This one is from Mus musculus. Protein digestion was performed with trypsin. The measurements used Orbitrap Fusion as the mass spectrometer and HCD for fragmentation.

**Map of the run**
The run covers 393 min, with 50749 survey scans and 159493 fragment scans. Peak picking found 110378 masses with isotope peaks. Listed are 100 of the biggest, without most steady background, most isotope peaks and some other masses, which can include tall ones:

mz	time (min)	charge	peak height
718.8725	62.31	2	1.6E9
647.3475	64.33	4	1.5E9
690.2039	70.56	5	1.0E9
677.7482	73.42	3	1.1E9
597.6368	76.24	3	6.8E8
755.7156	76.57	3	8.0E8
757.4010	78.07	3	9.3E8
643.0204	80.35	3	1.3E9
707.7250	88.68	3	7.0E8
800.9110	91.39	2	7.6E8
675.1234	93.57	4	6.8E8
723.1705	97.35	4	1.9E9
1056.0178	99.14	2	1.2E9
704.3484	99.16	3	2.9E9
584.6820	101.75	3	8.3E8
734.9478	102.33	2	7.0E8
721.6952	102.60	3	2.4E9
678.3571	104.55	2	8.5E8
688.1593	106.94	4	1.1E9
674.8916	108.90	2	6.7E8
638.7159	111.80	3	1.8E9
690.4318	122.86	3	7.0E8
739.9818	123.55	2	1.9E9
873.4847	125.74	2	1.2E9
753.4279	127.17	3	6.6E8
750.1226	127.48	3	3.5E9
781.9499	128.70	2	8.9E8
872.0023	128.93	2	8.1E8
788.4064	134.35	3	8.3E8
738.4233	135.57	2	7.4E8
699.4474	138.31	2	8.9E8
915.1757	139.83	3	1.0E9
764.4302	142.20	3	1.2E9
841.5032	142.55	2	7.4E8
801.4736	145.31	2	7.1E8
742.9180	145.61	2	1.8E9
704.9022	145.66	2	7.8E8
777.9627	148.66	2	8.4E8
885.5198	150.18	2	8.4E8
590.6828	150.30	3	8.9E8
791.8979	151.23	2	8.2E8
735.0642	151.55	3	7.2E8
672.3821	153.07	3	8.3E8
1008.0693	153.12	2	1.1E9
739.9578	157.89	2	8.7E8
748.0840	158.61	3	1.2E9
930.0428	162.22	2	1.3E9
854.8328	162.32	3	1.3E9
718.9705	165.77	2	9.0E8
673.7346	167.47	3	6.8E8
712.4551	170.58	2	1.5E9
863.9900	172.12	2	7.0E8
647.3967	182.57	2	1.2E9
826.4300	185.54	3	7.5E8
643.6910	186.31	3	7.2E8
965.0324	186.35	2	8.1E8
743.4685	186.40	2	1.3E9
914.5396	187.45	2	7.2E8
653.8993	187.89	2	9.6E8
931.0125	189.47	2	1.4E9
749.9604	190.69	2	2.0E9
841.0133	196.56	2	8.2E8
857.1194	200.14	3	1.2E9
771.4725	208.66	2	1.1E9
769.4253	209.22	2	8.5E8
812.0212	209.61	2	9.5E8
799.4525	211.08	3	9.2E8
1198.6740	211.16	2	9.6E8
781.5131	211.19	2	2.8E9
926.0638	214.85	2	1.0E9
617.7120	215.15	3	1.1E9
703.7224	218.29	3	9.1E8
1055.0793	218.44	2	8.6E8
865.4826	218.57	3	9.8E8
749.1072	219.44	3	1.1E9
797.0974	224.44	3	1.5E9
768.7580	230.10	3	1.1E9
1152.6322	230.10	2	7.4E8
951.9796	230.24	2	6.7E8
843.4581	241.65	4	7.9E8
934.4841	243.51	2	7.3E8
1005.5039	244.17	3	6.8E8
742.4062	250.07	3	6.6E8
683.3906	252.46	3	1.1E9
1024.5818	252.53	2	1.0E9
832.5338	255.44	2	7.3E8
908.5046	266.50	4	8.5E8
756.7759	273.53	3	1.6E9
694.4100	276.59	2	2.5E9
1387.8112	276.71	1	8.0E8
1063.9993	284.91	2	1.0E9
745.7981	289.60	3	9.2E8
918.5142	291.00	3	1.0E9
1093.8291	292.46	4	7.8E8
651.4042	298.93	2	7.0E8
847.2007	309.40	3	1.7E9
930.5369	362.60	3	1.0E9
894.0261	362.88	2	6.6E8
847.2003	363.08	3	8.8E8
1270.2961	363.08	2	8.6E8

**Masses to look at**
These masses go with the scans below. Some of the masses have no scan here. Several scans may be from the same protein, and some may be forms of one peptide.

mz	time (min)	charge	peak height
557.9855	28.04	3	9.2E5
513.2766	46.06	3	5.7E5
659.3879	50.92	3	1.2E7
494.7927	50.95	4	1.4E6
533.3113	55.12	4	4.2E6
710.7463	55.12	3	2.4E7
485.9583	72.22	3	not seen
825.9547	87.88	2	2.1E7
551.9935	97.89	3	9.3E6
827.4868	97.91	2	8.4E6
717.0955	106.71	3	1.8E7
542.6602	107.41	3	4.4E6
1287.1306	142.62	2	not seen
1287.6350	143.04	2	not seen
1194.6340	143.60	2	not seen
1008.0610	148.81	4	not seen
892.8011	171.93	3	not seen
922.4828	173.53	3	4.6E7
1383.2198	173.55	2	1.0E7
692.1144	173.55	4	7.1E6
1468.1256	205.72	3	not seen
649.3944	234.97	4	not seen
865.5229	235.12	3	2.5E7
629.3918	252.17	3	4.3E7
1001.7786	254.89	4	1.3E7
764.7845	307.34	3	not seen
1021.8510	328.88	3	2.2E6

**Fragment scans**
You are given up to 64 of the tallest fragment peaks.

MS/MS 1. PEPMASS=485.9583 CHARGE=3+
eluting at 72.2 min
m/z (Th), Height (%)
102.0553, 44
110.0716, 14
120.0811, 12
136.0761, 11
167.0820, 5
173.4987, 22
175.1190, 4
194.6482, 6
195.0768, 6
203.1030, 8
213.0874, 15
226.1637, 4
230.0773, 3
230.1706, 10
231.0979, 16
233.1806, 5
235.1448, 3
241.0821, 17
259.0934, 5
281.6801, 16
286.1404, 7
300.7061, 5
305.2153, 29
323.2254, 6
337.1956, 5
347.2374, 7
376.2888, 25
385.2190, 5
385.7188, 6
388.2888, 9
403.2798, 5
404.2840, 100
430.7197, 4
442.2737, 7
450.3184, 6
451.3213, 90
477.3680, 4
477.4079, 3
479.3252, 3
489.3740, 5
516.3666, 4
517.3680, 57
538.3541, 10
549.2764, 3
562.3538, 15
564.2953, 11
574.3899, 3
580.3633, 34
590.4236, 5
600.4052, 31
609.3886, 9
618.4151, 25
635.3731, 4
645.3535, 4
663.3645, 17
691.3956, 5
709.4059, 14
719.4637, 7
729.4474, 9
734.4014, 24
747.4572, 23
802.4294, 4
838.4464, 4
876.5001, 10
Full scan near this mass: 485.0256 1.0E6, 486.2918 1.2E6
Possible peptides:
  [+304.2071]-VITEEEK[+304.2071] 98%
Source protein: Large ribosomal subunit protein eL13 (Rpl13, P47963) (or a close relative)
What each peak is: 404.2840: b1; 451.3213: y1; 517.3680: b2; 102.0553: imm E; 580.3633: y2; 600.4052: b3-H2O; 305.2153: tag ion; 376.2888: a1; 618.4151: b3; 747.4572: b4; 241.0821: internal EE-H2O; 281.6801: y2-H2O++; 231.0979: internal TE; 562.3538: y2-H2O; 213.0874: internal TE-H2O; 709.4059: y3; 876.5001: b5; 729.4474: b4-H2O; 203.1030: internal TE-CO; 719.4637: a4; 691.3956: y3-H2O; 259.0934: internal EE; 489.3740: a2; 590.4236: a3; 226.1637: y1++; 838.4464: y4

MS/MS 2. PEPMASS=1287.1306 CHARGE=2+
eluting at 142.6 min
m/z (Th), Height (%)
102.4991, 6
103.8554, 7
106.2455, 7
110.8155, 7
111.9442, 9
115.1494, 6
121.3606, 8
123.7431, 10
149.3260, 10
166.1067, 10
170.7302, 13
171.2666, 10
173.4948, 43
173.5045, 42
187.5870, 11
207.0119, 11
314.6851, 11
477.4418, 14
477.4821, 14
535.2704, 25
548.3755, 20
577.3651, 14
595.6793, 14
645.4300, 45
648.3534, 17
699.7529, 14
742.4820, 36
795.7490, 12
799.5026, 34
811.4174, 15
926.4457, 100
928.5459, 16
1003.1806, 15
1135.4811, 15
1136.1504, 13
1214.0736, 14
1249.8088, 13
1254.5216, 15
Possible peptides:
  [+304.2071]-DDLYDPSYQDEEGPPPK[+304.2071] 85%
  other 15%
What each peak is: 926.4457: b5; 645.4300: y3; 742.4820: y4; 799.5026: y5; 535.2704: b2; 548.3755: y2; 648.3534: b3; 928.5459: y6; 811.4174: b4

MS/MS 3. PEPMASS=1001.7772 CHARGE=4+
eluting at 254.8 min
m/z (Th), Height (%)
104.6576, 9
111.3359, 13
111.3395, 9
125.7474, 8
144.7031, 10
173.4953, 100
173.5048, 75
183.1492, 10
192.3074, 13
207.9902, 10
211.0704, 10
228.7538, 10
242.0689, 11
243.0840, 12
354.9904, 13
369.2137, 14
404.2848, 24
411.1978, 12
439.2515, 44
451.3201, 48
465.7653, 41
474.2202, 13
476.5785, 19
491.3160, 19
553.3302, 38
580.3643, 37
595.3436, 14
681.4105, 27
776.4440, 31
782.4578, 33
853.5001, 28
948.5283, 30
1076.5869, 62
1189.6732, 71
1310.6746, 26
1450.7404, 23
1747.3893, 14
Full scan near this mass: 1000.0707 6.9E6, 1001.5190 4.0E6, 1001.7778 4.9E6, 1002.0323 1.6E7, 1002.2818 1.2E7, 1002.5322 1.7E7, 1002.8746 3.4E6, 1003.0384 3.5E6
Possible peptides:
  [+304.2071]-VSLGDTAQIPSALQGPQATPLAASDPSDSAATTEK[+304.2071] 90%
Source protein: Partner of Y14 and mago (Pym1, Q8CHP5)
What each peak is: 1189.6732: b9; 1076.5869: b8; 451.3201: y1; 580.3643: y2; 782.4578: y4; 776.4440: b5; 948.5283: b7; 853.5001: y5; 681.4105: y3; 1310.6746: y10; 404.2848: b1; 491.3160: b2; 369.2137: internal IPSA; 411.1978: internal QGPQ

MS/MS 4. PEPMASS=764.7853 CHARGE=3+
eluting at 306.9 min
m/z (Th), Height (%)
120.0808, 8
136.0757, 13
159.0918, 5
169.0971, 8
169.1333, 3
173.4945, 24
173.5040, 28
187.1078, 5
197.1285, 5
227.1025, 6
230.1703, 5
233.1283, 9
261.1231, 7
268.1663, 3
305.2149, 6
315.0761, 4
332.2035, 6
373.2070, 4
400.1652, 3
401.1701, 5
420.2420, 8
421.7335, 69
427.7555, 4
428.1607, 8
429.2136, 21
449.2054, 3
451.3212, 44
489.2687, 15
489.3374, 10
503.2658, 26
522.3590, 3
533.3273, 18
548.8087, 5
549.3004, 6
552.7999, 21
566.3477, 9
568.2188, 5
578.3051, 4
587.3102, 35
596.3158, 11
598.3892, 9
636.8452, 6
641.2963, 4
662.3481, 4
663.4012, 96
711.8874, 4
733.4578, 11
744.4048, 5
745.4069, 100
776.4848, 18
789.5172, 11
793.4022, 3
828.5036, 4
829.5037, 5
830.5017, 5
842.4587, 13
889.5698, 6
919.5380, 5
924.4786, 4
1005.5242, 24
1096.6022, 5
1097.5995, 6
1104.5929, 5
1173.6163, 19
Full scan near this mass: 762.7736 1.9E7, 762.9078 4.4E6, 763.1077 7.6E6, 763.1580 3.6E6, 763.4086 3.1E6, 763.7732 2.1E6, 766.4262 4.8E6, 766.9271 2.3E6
Possible peptides:
  [+304.2071]-DLPDPYVSVLLLPDK[+304.2071] 99%
Source protein: Extended synaptotagmin-1 (Esyt1, Q3U7R1)
What each peak is: 745.4069: b4; 663.4012: y3; 451.3212: y1; 1005.5242: b6; 1173.6163: b8-H2O; 533.3273: b2; 776.4848: y4; 136.0757: imm Y; 842.4587: b5; 566.3477: y2; 233.1283: internal PY-CO; 420.2420: b1; 169.0971: internal VS-H2O; 261.1231: internal PY; 332.2035: y3++; 889.5698: y5; 305.2149: tag ion; 187.1078: internal VS; 1104.5929: b7

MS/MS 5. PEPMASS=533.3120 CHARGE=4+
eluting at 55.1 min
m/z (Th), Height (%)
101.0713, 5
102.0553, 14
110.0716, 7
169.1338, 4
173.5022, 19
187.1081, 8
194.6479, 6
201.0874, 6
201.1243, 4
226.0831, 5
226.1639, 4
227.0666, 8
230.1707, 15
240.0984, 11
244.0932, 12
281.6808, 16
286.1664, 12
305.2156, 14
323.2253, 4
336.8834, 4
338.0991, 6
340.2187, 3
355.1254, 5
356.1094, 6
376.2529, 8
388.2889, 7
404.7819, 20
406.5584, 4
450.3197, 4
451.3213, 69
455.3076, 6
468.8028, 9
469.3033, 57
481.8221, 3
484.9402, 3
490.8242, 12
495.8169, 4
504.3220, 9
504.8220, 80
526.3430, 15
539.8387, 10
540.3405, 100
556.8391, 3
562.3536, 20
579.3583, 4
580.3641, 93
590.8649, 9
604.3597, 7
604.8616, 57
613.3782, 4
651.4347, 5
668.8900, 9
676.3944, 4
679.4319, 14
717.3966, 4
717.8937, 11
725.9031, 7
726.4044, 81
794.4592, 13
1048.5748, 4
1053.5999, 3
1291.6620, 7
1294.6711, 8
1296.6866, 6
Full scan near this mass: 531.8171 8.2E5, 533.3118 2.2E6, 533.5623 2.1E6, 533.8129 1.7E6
Possible peptides:
  [+304.2071]-AK[+304.2071]EAAEQDVEK[+304.2071] 99%
Source protein: Large ribosomal subunit protein eL13 (Rpl13, P47963)
What each peak is: 540.3405: b5++; 580.3641: y2; 726.4044: b8++; 504.8220: b4++; 451.3213: y1; 469.3033: b3++; 604.8616: b6++; 562.3536: y2-H2O; 404.7819: b2++; 281.6808: y2-H2O++; 679.4319: y3; 102.0553: imm E; 305.2156: tag ion; 794.4592: y4; 244.0932: internal QD; 717.8937: b8-NH3++; 668.8900: b7++; 376.2529: b1; 201.0874: internal EA; 101.0713: imm Q; 495.8169: b4-H2O++; 226.1639: y1++; 717.3966: b8-H2O++; 340.2187: y3++

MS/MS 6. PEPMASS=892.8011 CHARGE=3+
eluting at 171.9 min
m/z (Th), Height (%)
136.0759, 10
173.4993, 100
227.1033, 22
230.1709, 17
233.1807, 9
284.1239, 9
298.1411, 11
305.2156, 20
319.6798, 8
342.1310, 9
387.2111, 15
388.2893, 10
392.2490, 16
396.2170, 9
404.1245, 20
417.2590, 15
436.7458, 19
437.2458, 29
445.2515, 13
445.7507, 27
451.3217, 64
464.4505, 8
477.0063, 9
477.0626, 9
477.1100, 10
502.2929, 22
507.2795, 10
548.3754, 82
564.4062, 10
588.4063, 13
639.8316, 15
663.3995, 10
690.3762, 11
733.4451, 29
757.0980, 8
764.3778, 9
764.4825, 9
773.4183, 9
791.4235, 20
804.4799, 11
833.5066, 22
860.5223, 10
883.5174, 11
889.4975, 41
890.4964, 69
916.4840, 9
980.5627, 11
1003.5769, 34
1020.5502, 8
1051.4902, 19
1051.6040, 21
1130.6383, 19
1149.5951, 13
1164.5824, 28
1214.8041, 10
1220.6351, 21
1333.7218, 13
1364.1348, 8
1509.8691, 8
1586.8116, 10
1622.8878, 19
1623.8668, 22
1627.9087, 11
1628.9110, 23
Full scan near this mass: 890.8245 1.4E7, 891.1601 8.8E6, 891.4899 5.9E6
Possible peptides:
  [+304.2071]-SDQEGTELPEGVPEAPGIDK[+304.2071] 90%
Source protein: DNA-directed RNA polymerase I subunit RPA1 (Polr1a, O35134)
What each peak is: 451.3217: y1; 1164.5824: b8; 833.5066: y5; 305.2156: tag ion; 1130.6383: y8; 1051.4902: b7; 392.2490: b1; 417.2590: y5++; 507.2795: b2; 764.3778: b4
Probable co-eluting peptide: [+304.2071]-SLLDASEEAIK[+304.2071], 2+, precursor 892.52. Ions: 564.4062: y2; 733.4451: b4; 764.4825: y4; 804.4799: b5; 980.5627: y6; 1051.6040: y7; 1149.5951: b8; 1220.6351: b9; 1333.7218: b10

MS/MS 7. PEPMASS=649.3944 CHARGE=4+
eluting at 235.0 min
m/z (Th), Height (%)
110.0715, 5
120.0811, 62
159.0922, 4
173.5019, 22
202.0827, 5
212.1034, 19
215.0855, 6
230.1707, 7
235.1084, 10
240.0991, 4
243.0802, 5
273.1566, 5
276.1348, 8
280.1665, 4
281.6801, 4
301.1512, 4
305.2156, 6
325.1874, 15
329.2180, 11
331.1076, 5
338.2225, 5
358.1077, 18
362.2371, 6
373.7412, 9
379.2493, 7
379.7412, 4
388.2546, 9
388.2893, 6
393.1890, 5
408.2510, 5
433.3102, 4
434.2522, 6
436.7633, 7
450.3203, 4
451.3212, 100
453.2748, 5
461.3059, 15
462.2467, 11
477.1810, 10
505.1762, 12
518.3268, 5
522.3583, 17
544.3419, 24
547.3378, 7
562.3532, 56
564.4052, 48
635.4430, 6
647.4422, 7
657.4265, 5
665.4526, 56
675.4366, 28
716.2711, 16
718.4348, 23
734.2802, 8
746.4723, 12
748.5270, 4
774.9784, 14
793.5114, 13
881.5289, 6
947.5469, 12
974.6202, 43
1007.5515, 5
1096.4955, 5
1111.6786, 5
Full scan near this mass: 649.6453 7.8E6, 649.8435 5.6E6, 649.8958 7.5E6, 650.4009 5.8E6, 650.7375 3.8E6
Possible peptides:
  [+304.2071]-GVTIASGGVLPNIHPELLAK[+304.2071] 99%
Source protein: Core histone macro-H2A.1 (Macroh2a1, Q9QZQ8)
What each peak is: 451.3212: y1; 562.3532: b3; 974.6202: y6; 675.4366: b4; 544.3419: b3-H2O; 718.4348: y10++; 212.1034: internal PN; 522.3583: y2; 325.1874: internal LPN; 461.3059: b2; 774.9784: y11++; 947.5469: b8; 746.4723: b5; 462.2467: internal PNIH; 547.3378: y7-H2O++; 647.4422: a4; 305.2156: tag ion; 881.5289: y14++; 362.2371: b1; 635.4430: y3; 657.4265: b4-H2O; 1111.6786: y7; 110.0715: imm H; 202.0827: internal SGG; 453.2748: internal PELL; 433.3102: a2; 748.5270: y4; 301.1512: internal SGGV

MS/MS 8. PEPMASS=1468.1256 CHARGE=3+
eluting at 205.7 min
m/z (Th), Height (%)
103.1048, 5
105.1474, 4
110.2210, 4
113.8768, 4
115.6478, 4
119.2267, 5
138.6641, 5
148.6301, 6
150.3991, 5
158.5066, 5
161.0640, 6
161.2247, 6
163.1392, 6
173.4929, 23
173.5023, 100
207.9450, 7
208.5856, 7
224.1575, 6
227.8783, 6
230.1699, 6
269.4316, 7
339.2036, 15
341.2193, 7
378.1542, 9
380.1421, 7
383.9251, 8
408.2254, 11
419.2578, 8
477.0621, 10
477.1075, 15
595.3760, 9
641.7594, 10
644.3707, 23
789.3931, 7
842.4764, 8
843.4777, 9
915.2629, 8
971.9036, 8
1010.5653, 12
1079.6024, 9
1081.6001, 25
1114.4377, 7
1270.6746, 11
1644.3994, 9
Possible peptides: no peptide assigned

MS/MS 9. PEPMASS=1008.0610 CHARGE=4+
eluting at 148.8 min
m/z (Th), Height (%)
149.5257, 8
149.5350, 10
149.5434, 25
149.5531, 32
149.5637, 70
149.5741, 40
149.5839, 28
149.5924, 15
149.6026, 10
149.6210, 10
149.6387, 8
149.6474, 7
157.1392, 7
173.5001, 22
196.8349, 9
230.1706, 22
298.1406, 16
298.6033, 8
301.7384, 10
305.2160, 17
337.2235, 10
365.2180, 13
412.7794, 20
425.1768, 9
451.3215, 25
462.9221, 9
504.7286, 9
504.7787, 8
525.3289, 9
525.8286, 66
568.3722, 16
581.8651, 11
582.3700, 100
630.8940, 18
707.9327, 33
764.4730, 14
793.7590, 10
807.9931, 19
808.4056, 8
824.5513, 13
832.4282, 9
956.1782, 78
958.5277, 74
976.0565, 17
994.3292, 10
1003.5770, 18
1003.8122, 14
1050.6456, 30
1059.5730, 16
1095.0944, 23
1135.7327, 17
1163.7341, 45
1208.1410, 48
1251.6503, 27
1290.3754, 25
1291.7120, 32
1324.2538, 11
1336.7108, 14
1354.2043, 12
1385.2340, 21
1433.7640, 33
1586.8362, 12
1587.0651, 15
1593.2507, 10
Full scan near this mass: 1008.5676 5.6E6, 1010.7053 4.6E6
Possible peptides:
  [+304.2071]-SK[+304.2071]PELPPGLSPEATTPVTPSRPEGGETGLSK[+304.2071] 90%
Source protein: Partner of Y14 and mago (Pym1, Q8CHP5)
What each peak is: 582.3700: b5++; 956.1782: y26+++; 958.5277: y16++; 525.8286: b4++; 1208.1410: y21++; 1163.7341: b5; 1433.7640: y26++; 707.9327: b8++; 1050.6456: b4; 1251.6503: y22++; 451.3215: y1; 1095.0944: y19++; 1385.2340: y25++; 412.7794: b2++; 807.9931: b10++; 630.8940: b6++; 1135.7327: a5; 305.2160: tag ion; 1059.5730: y18++; 298.1406: internal PEA; 1003.8122: parent-NH3++++; 764.4730: b9++; 1336.7108: y24++; 365.2180: internal LPPG; 824.5513: b2

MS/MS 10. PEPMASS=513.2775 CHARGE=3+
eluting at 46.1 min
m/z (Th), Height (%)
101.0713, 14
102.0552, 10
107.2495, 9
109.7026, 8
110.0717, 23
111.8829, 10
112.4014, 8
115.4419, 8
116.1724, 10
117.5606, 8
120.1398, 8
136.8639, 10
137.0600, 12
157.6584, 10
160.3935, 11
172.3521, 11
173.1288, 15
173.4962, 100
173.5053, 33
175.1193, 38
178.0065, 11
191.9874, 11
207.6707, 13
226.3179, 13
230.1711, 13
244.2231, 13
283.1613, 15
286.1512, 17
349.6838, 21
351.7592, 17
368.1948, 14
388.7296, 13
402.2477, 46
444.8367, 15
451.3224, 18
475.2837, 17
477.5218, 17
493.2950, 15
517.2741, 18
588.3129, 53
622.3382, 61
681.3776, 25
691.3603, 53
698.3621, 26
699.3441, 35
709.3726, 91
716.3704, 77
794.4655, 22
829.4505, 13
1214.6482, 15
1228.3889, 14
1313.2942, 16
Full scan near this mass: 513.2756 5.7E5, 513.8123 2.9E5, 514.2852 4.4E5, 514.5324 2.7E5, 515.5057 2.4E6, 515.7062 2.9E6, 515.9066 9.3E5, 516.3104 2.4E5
Possible peptides:
  [+304.2071]-STESLQAN[+0.9840]VQR 99%
Source protein: Large ribosomal subunit protein eL13 (Rpl13, P47963)
What each peak is: 709.3726: b4; 716.3704: y6; 622.3382: b3; 691.3603: b4-H2O; 588.3129: y5; 402.2477: y3; 175.1193: y1; 699.3441: y6-NH3; 681.3776: a4; 517.2741: y4; 286.1512: y2-NH3; 475.2837: b2-H2O; 493.2950: b2; 101.0713: imm Q; 829.4505: y7; 102.0552: imm E

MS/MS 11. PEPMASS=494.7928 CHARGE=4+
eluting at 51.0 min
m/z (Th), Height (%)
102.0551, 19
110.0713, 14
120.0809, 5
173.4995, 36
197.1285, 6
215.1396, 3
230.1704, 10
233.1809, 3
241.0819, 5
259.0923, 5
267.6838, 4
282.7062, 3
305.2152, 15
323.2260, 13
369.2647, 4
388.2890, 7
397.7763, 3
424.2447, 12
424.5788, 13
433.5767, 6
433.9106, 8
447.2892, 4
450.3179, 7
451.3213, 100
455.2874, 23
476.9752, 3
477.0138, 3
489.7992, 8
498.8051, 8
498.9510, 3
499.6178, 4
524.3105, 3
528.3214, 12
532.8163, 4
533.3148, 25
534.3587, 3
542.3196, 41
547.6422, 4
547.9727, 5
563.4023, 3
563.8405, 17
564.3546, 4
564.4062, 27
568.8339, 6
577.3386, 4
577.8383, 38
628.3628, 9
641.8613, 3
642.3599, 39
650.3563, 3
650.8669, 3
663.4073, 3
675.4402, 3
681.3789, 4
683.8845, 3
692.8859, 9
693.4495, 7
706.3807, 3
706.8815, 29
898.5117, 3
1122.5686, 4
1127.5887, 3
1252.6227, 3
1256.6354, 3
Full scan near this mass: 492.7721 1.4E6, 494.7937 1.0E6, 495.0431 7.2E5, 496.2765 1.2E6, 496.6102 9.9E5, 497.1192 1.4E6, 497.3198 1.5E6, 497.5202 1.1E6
Possible peptides:
  [+304.2071]-K[+304.2071]GDSSAEELK[+304.2071] 99%
Source protein: Large ribosomal subunit protein eL13 (Rpl13, P47963)
What each peak is: 451.3213: y1; 542.3196: b5++; 642.3599: b7++; 577.8383: b6++; 706.8815: b8++; 564.4062: y2; 533.3148: b5-H2O++; 455.2874: b3++; 102.0551: imm E; 305.2152: tag ion; 489.7992: b4-H2O++; 498.8051: b4++; 693.4495: y3; 568.8339: b6-H2O++; 259.0923: internal EE; 241.0819: internal EE-H2O; 369.2647: b1++; 397.7763: b2++; 675.4402: y3-H2O; 282.7062: y2++

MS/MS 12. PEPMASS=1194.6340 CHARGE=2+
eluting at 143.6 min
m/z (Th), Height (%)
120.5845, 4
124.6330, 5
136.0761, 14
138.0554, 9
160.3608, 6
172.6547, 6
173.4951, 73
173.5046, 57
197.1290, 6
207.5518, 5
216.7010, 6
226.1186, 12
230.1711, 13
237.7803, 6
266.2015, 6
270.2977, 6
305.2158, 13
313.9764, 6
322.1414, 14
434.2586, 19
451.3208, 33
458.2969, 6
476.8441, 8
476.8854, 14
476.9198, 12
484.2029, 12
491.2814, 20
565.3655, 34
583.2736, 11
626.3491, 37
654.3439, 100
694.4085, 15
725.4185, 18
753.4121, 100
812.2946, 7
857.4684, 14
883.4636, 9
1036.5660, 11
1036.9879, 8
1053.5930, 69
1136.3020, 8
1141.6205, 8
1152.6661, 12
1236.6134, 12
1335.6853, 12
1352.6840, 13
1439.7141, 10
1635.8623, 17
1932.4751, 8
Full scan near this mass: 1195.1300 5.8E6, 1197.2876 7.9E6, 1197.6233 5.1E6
Possible peptides:
  [+304.2071]-EGYVPQEEVPVYENK[+304.2071] 99%
Source protein: Partner of Y14 and mago (Pym1, Q8CHP5)
What each peak is: 753.4121: b4; 654.3439: b3; 1053.5930: y6; 626.3491: a3; 565.3655: y2; 451.3208: y1; 491.2814: b2; 434.2586: b1; 725.4185: a4; 1635.8623: y11; 694.4085: y3; 136.0761: imm Y; 857.4684: y4; 305.2158: tag ion; 484.2029: internal PQEE; 1236.6134: b8; 1152.6661: y7; 1335.6853: b9; 226.1186: internal PQ; 583.2736: internal PQEEV; 1036.5660: y6-NH3; 197.1290: internal VP

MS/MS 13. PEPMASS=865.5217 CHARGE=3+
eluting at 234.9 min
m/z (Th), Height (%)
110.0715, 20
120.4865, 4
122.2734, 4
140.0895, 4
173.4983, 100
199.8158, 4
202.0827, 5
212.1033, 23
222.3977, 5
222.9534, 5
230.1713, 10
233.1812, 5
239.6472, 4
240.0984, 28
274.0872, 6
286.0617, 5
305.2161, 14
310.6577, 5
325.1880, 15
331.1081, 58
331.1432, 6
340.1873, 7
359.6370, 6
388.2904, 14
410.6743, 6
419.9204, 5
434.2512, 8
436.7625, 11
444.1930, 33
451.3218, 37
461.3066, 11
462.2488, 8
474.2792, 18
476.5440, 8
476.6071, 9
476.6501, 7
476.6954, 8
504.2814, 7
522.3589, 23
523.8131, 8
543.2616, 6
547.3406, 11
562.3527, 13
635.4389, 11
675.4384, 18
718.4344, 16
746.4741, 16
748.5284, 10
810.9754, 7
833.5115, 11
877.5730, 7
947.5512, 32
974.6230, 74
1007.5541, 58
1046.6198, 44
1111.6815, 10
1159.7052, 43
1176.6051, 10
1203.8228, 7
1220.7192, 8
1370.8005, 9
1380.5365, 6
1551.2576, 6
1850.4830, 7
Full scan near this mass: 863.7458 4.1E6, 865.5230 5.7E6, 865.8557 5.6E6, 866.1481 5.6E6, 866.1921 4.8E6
The same neutral mass as scan 7, in a different charge state and at about the same time. Shared peaks include scan 7's b8, y1, y2, y3, y4, y6, y7 and y10++.
Possible peptides:
  [+304.2071]-GVTIASGGVLPNIHPELLAK[+304.2071] 99%
Source protein: Core histone macro-H2A.1 (Macroh2a1, Q9QZQ8)
What each peak is: 974.6230: y6; 1046.6198: b9; 1159.7052: b10; 451.3218: y1; 947.5512: b8; 522.3589: y2; 212.1033: internal PN; 110.0715: imm H; 675.4384: b4; 746.4741: b5; 718.4344: y10++; 325.1880: internal LPN; 305.2161: tag ion; 562.3527: b3; 833.5115: b6; 547.3406: y7-H2O++; 635.4389: y3; 461.3066: b2; 748.5284: y4; 1111.6815: y7; 1370.8005: b12; 462.2488: internal PNIH; 877.5730: y5; 810.9754: b14++; 340.1873: internal PEL; 202.0827: internal SGG

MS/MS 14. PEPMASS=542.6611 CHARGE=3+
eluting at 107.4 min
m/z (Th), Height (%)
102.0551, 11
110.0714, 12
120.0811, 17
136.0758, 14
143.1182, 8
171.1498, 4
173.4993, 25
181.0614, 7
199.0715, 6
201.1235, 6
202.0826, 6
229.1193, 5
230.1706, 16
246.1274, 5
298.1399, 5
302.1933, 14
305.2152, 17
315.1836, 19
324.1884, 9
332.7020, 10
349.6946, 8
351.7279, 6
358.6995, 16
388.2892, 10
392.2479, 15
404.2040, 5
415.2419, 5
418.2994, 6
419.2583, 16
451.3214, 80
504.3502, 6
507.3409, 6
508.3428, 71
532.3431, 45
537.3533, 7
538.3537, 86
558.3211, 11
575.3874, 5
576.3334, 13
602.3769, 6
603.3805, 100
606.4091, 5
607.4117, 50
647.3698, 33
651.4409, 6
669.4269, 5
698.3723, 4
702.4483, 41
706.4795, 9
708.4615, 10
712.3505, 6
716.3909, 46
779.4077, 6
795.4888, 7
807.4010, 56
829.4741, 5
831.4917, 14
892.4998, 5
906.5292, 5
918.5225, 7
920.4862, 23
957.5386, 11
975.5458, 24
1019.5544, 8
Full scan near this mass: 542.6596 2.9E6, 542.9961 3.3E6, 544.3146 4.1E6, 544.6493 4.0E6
Possible peptides:
  [+304.2071]-SPSAC[+57.0215]LVVGK[+304.2071] 90%
Source protein: DNA-directed RNA polymerase I subunit RPA1 (Polr1a, O35134)
What each peak is: 451.3214: y1; 508.3428: y2; 807.4010: b5; 607.4117: y3; 647.3698: b4; 920.4862: b6; 305.2152: tag ion; 392.2479: b1; 576.3334: b3; 558.3211: b3-H2O; 706.4795: y4; 1019.5544: b7; 779.4077: a5

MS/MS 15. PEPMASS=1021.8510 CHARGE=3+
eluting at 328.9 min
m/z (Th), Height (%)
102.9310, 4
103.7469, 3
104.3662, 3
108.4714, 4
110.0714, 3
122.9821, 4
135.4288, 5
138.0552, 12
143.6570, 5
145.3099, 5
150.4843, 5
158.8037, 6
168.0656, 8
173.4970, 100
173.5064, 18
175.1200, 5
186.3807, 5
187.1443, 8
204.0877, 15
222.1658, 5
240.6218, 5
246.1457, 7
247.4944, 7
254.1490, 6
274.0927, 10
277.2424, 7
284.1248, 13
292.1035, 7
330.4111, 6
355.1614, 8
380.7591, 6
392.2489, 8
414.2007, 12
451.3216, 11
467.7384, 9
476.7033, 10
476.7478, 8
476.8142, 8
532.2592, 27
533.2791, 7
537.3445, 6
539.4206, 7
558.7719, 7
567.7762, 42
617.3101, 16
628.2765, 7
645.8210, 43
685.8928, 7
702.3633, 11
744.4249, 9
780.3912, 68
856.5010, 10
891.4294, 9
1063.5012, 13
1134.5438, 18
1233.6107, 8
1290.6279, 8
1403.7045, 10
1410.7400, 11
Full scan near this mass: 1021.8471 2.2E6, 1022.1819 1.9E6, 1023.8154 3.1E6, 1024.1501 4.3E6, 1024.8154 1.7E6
Possible peptides:
  [+304.2071]-SLC[+57.0215]DPGEAVGLLAAQSIGEPSTQMTLN 90%
Source protein: DNA-directed RNA polymerase I subunit RPA1 (Polr1a, O35134)
What each peak is: 780.3912: b4; 1134.5438: b8; 1063.5012: b7; 284.1248: internal PGE; 414.2007: internal PSTQ; 1403.7045: b11; 891.4294: y8; 1290.6279: b10; 1233.6107: b9; 355.1614: internal PGEA; 392.2489: b1; 246.1457: y2

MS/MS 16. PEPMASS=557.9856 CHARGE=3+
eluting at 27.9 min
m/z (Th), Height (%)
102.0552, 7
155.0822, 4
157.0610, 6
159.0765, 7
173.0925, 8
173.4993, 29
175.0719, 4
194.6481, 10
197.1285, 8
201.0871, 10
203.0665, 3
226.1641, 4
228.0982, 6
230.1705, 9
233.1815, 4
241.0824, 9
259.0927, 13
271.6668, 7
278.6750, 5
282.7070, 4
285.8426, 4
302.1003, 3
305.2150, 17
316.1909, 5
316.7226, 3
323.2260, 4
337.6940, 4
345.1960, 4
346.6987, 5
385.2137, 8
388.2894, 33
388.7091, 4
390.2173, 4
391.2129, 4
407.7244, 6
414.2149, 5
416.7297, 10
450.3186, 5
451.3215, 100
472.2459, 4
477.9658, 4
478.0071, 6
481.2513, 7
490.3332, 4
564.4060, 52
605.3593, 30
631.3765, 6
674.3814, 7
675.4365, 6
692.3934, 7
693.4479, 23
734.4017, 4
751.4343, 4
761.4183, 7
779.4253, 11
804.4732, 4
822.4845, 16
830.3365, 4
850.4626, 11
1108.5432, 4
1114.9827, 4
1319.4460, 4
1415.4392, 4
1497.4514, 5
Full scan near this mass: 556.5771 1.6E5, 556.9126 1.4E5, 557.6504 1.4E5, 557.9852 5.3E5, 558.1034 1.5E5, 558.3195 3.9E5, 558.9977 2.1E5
Against scan 11, this peptide measures about 304.21 Da lighter. The peaks in common include scan 11's y1, y2, y2++ and y3. Moved by the same mass, divided by the ion's charge: that scan's b4++ to 346.6987, b5++ to 390.2173.
Possible peptides:
  K[+304.2071]GDSSAEELK[+304.2071] 85%
  [+304.2071]-KGDSSAEELK[+304.2071] 10%
The doubt is over which residue is modified.
Source protein: Large ribosomal subunit protein eL13 (Rpl13, P47963)
What each peak is, assuming the first: 451.3215: y1; 564.4060: y2; 605.3593: b3; 693.4479: y3; 305.2150: tag ion; 822.4845: y4; 259.0927: internal EE; 850.4626: b6; 779.4253: b5; 201.0871: internal AE; 416.7297: b6-H2O++; 241.0824: internal EE-H2O; 173.0925: internal AE-CO; 692.3934: b4; 761.4183: b5-H2O; 674.3814: b4-H2O; 102.0552: imm E; 159.0765: internal SA; 481.2513: b7-H2O++; 675.4365: y3-H2O; 157.0610: internal SS-H2O; 346.6987: b4++; 175.0719: internal SS; 804.4732: y4-H2O; 390.2173: b5++; 1108.5432: b8; 282.7070: y2++; 337.6940: b4-H2O++; 490.3332: b2; 226.1641: y1++; 751.4343: a5; 203.0665: internal DS

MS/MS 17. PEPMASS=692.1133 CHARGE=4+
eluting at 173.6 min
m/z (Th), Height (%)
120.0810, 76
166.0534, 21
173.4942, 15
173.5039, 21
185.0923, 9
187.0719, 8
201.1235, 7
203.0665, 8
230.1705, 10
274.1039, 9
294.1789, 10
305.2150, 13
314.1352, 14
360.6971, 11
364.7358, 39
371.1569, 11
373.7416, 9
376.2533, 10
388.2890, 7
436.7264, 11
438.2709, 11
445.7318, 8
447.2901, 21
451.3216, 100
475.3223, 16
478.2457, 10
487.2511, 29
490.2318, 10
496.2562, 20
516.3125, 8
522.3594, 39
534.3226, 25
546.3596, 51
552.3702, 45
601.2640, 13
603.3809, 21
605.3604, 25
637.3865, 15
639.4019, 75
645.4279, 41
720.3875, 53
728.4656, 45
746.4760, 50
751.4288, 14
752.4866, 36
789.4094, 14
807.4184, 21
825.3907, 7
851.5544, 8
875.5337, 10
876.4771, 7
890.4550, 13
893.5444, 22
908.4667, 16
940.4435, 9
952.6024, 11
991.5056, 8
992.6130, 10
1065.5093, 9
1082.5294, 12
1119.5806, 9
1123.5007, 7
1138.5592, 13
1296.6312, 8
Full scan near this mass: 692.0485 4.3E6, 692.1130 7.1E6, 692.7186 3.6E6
Possible peptides:
  [+304.2071]-AASADSTTEGTPTDGFTVLSTK[+304.2071] 99%
Source protein: Core histone macro-H2A.1 (Macroh2a1, Q9QZQ8)
What each peak is: 451.3216: y1; 120.0810: imm F; 639.4019: y3; 720.3875: b5; 552.3702: y2; 752.4866: y4; 534.3226: b3; 605.3604: b4; 807.4184: b6; 447.2901: b2; 908.4667: b7; 789.4094: b6-H2O; 314.1352: internal PTD; 890.4550: b7-H2O; 305.2150: tag ion; 1138.5592: b9; 952.6024: y6; 371.1569: internal PTDG; 376.2533: b1; 274.1039: internal SAD; 516.3125: b3-H2O; 991.5056: b8-H2O; 1296.6312: b11; 187.0719: internal AD; 203.0665: internal DS; 851.5544: y5; 201.1235: internal TV
Probable co-eluting peptide: [+304.2071]-GLAVTFVSDENDAK[+304.2071], 3+, precursor 692.05. Ions: 475.3223: b2; 522.3594: y2; 546.3596: b3; 637.3865: y3; 645.4279: b4; 746.4760: b5; 751.4288: y4; 893.5444: b6; 992.6130: b7; 1082.5294: y7

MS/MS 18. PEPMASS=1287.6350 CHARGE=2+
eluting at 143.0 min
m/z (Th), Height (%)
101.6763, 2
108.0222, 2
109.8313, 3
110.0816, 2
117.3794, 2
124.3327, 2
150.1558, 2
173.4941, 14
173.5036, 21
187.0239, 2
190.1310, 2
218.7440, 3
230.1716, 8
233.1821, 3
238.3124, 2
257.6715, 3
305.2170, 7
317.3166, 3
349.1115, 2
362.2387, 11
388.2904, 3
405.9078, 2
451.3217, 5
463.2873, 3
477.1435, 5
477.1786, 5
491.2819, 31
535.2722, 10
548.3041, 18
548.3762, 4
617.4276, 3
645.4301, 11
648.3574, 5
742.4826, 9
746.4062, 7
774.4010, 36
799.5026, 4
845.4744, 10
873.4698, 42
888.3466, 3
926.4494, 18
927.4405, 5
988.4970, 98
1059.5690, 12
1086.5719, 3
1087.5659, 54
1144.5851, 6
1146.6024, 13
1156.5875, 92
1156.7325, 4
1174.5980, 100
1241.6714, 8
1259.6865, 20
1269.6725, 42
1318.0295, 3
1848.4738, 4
Possible peptides:
  [+304.2071]-DDLYDPSYQDEEGPPPK[+304.2071] via the M+1 peak 50%
  [+304.2071]-DDLYDPTYQDDEGPPPK[+304.2071] via the M+1 peak 40%
Different peptides fit this precursor.
What each peak is, assuming the first: 926.4494: b5; 645.4301: y3; 535.2722: b2; 742.4826: y4; 305.2170: tag ion; 648.3574: b3; 451.3217: y1; 548.3762: y2; 799.5026: y5

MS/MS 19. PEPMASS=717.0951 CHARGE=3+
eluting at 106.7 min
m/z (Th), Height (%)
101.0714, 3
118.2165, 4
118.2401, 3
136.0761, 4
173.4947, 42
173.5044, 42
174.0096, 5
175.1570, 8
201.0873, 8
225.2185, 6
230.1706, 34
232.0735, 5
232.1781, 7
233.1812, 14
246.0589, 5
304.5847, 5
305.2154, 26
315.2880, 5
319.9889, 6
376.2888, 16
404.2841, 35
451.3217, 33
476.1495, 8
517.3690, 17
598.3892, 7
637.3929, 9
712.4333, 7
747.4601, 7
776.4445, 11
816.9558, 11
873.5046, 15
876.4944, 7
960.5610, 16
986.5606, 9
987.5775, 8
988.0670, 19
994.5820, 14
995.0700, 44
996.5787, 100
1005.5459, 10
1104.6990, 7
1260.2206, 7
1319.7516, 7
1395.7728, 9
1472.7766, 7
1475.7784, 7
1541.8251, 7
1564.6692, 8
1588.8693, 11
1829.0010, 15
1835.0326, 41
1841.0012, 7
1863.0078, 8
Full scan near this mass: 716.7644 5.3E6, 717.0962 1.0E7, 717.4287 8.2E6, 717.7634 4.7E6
Compared with scan 1, the neutral mass is about 693.41 Da heavier. The peaks in common include scan 1's b1, b2, b4, b5 and y1.
Possible peptides:
  [+304.2071]-VITEEEK[+304.2071]NFK[+304.2071] 99%
Source protein: Large ribosomal subunit protein eL13 (Rpl13, P47963)
What each peak is: 404.2841: b1; 451.3217: y1; 305.2154: tag ion; 517.3690: b2; 376.2888: a1; 873.5046: y9++; 776.4445: b8++; 816.9558: y8++; 1005.5459: b6; 637.3929: y5++; 712.4333: y3; 876.4944: b5; 747.4601: b4; 598.3892: y2

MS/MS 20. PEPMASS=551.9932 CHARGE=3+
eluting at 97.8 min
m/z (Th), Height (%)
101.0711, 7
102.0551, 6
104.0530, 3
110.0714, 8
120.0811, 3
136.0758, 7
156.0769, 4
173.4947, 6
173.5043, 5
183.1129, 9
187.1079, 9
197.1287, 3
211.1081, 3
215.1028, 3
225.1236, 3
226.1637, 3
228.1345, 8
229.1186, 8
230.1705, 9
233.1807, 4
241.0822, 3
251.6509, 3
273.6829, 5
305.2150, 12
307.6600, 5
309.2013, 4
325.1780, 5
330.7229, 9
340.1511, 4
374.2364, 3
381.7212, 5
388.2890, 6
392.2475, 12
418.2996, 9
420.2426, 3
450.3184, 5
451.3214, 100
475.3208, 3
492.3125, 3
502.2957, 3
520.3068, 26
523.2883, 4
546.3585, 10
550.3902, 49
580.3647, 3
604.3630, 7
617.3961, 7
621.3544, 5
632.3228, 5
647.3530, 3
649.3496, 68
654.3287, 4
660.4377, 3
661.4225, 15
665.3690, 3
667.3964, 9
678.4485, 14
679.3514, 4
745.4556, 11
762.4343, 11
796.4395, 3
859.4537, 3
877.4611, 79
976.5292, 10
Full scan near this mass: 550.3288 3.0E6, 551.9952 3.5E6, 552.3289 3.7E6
Possible peptides:
  [+304.2071]-SQELDVQVK[+304.2071] 99%
Source protein: Extended synaptotagmin-1 (Esyt1, Q3U7R1)
What each peak is: 451.3214: y1; 877.4611: b5; 649.3496: b3; 550.3902: y2; 520.3068: b2; 661.4225: y3-NH3; 678.4485: y3; 392.2475: b1; 305.2150: tag ion; 762.4343: b4; 976.5292: b6; 187.1079: internal DV-CO; 229.1186: internal LD; 228.1345: internal VQ; 101.0711: imm Q; 102.0551: imm E; 632.3228: b3-NH3; 621.3544: a3; 215.1028: internal DV; 502.2957: b2-H2O; 859.4537: b5-H2O; 660.4377: y3-H2O; 226.1637: y1++; 492.3125: a2

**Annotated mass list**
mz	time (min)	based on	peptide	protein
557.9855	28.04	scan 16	K[+304.2071]GDSSAEELK[+304.2071] (site uncertain)	Rpl13
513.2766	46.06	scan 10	[+304.2071]-STESLQAN[+0.9840]VQR	Rpl13
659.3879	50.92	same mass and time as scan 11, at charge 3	[+304.2071]-K[+304.2071]GDSSAEELK[+304.2071]	Rpl13
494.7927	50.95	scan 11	[+304.2071]-K[+304.2071]GDSSAEELK[+304.2071]	Rpl13
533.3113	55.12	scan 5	[+304.2071]-AK[+304.2071]EAAEQDVEK[+304.2071]	Rpl13
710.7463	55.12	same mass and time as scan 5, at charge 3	[+304.2071]-AK[+304.2071]EAAEQDVEK[+304.2071]	Rpl13
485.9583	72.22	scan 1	[+304.2071]-VITEEEK[+304.2071]	Rpl13 (or a close relative)
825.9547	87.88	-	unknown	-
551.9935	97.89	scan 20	[+304.2071]-SQELDVQVK[+304.2071]	Esyt1
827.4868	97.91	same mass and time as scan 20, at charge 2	[+304.2071]-SQELDVQVK[+304.2071]	Esyt1
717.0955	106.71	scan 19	[+304.2071]-VITEEEK[+304.2071]NFK[+304.2071]	Rpl13
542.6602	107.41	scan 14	[+304.2071]-SPSAC[+57.0215]LVVGK[+304.2071]	Polr1a
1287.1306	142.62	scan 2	[+304.2071]-DDLYDPSYQDEEGPPPK[+304.2071]	-
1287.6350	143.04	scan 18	[+304.2071]-DDLYDPSYQDEEGPPPK[+304.2071] via the M+1 peak (only a guess)	-
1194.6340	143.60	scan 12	[+304.2071]-EGYVPQEEVPVYENK[+304.2071]	Pym1
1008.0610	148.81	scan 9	[+304.2071]-SK[+304.2071]PELPPGLSPEATTPVTPSRPEGGETGLSK[+304.2071]	Pym1
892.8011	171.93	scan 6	[+304.2071]-SDQEGTELPEGVPEAPGIDK[+304.2071]	Polr1a
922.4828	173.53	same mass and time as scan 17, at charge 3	[+304.2071]-AASADSTTEGTPTDGFTVLSTK[+304.2071]	Macroh2a1
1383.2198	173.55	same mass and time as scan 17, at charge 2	[+304.2071]-AASADSTTEGTPTDGFTVLSTK[+304.2071]	Macroh2a1
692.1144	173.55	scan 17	[+304.2071]-AASADSTTEGTPTDGFTVLSTK[+304.2071]	Macroh2a1
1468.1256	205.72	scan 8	unknown	-
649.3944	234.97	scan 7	[+304.2071]-GVTIASGGVLPNIHPELLAK[+304.2071]	Macroh2a1
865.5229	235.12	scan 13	[+304.2071]-GVTIASGGVLPNIHPELLAK[+304.2071]	Macroh2a1
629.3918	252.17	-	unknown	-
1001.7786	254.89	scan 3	[+304.2071]-VSLGDTAQIPSALQGPQATPLAASDPSDSAATTEK[+304.2071]	Pym1
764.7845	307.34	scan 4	[+304.2071]-DLPDPYVSVLLLPDK[+304.2071]	Esyt1
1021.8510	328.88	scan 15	[+304.2071]-SLC[+57.0215]DPGEAVGLLAAQSIGEPSTQMTLN	Polr1a

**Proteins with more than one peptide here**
- Scans 1, 5, 10, 11, 16 and 19: 5 peptides of Large ribosomal subunit protein eL13 (Rpl13, P47963). These scans cover residues 106-116, 136-145, 168-177 and 199-209 of its 211 residues. 1 of the peptides could also come from a close relative.
- Scans 3, 9 and 12: 3 peptides of Partner of Y14 and mago (Pym1, Q8CHP5). These scans cover residues 34-48, 55-85 and 115-149 of its 203 residues.
- Scans 4 and 20: 2 peptides of Extended synaptotagmin-1 (Esyt1, Q3U7R1). These scans cover residues 528-536 and 992-1006 of its 1092 residues.
- Scans 6, 14 and 15: 3 peptides of DNA-directed RNA polymerase I subunit RPA1 (Polr1a, O35134). These scans cover residues 235-254, 1210-1236 and 1692-1701 of its 1717 residues.
- Scans 7, 13 and 17: 2 peptides of Core histone macro-H2A.1 (Macroh2a1, Q9QZQ8). These scans cover residues 97-116 and 168-189 of its 369 residues.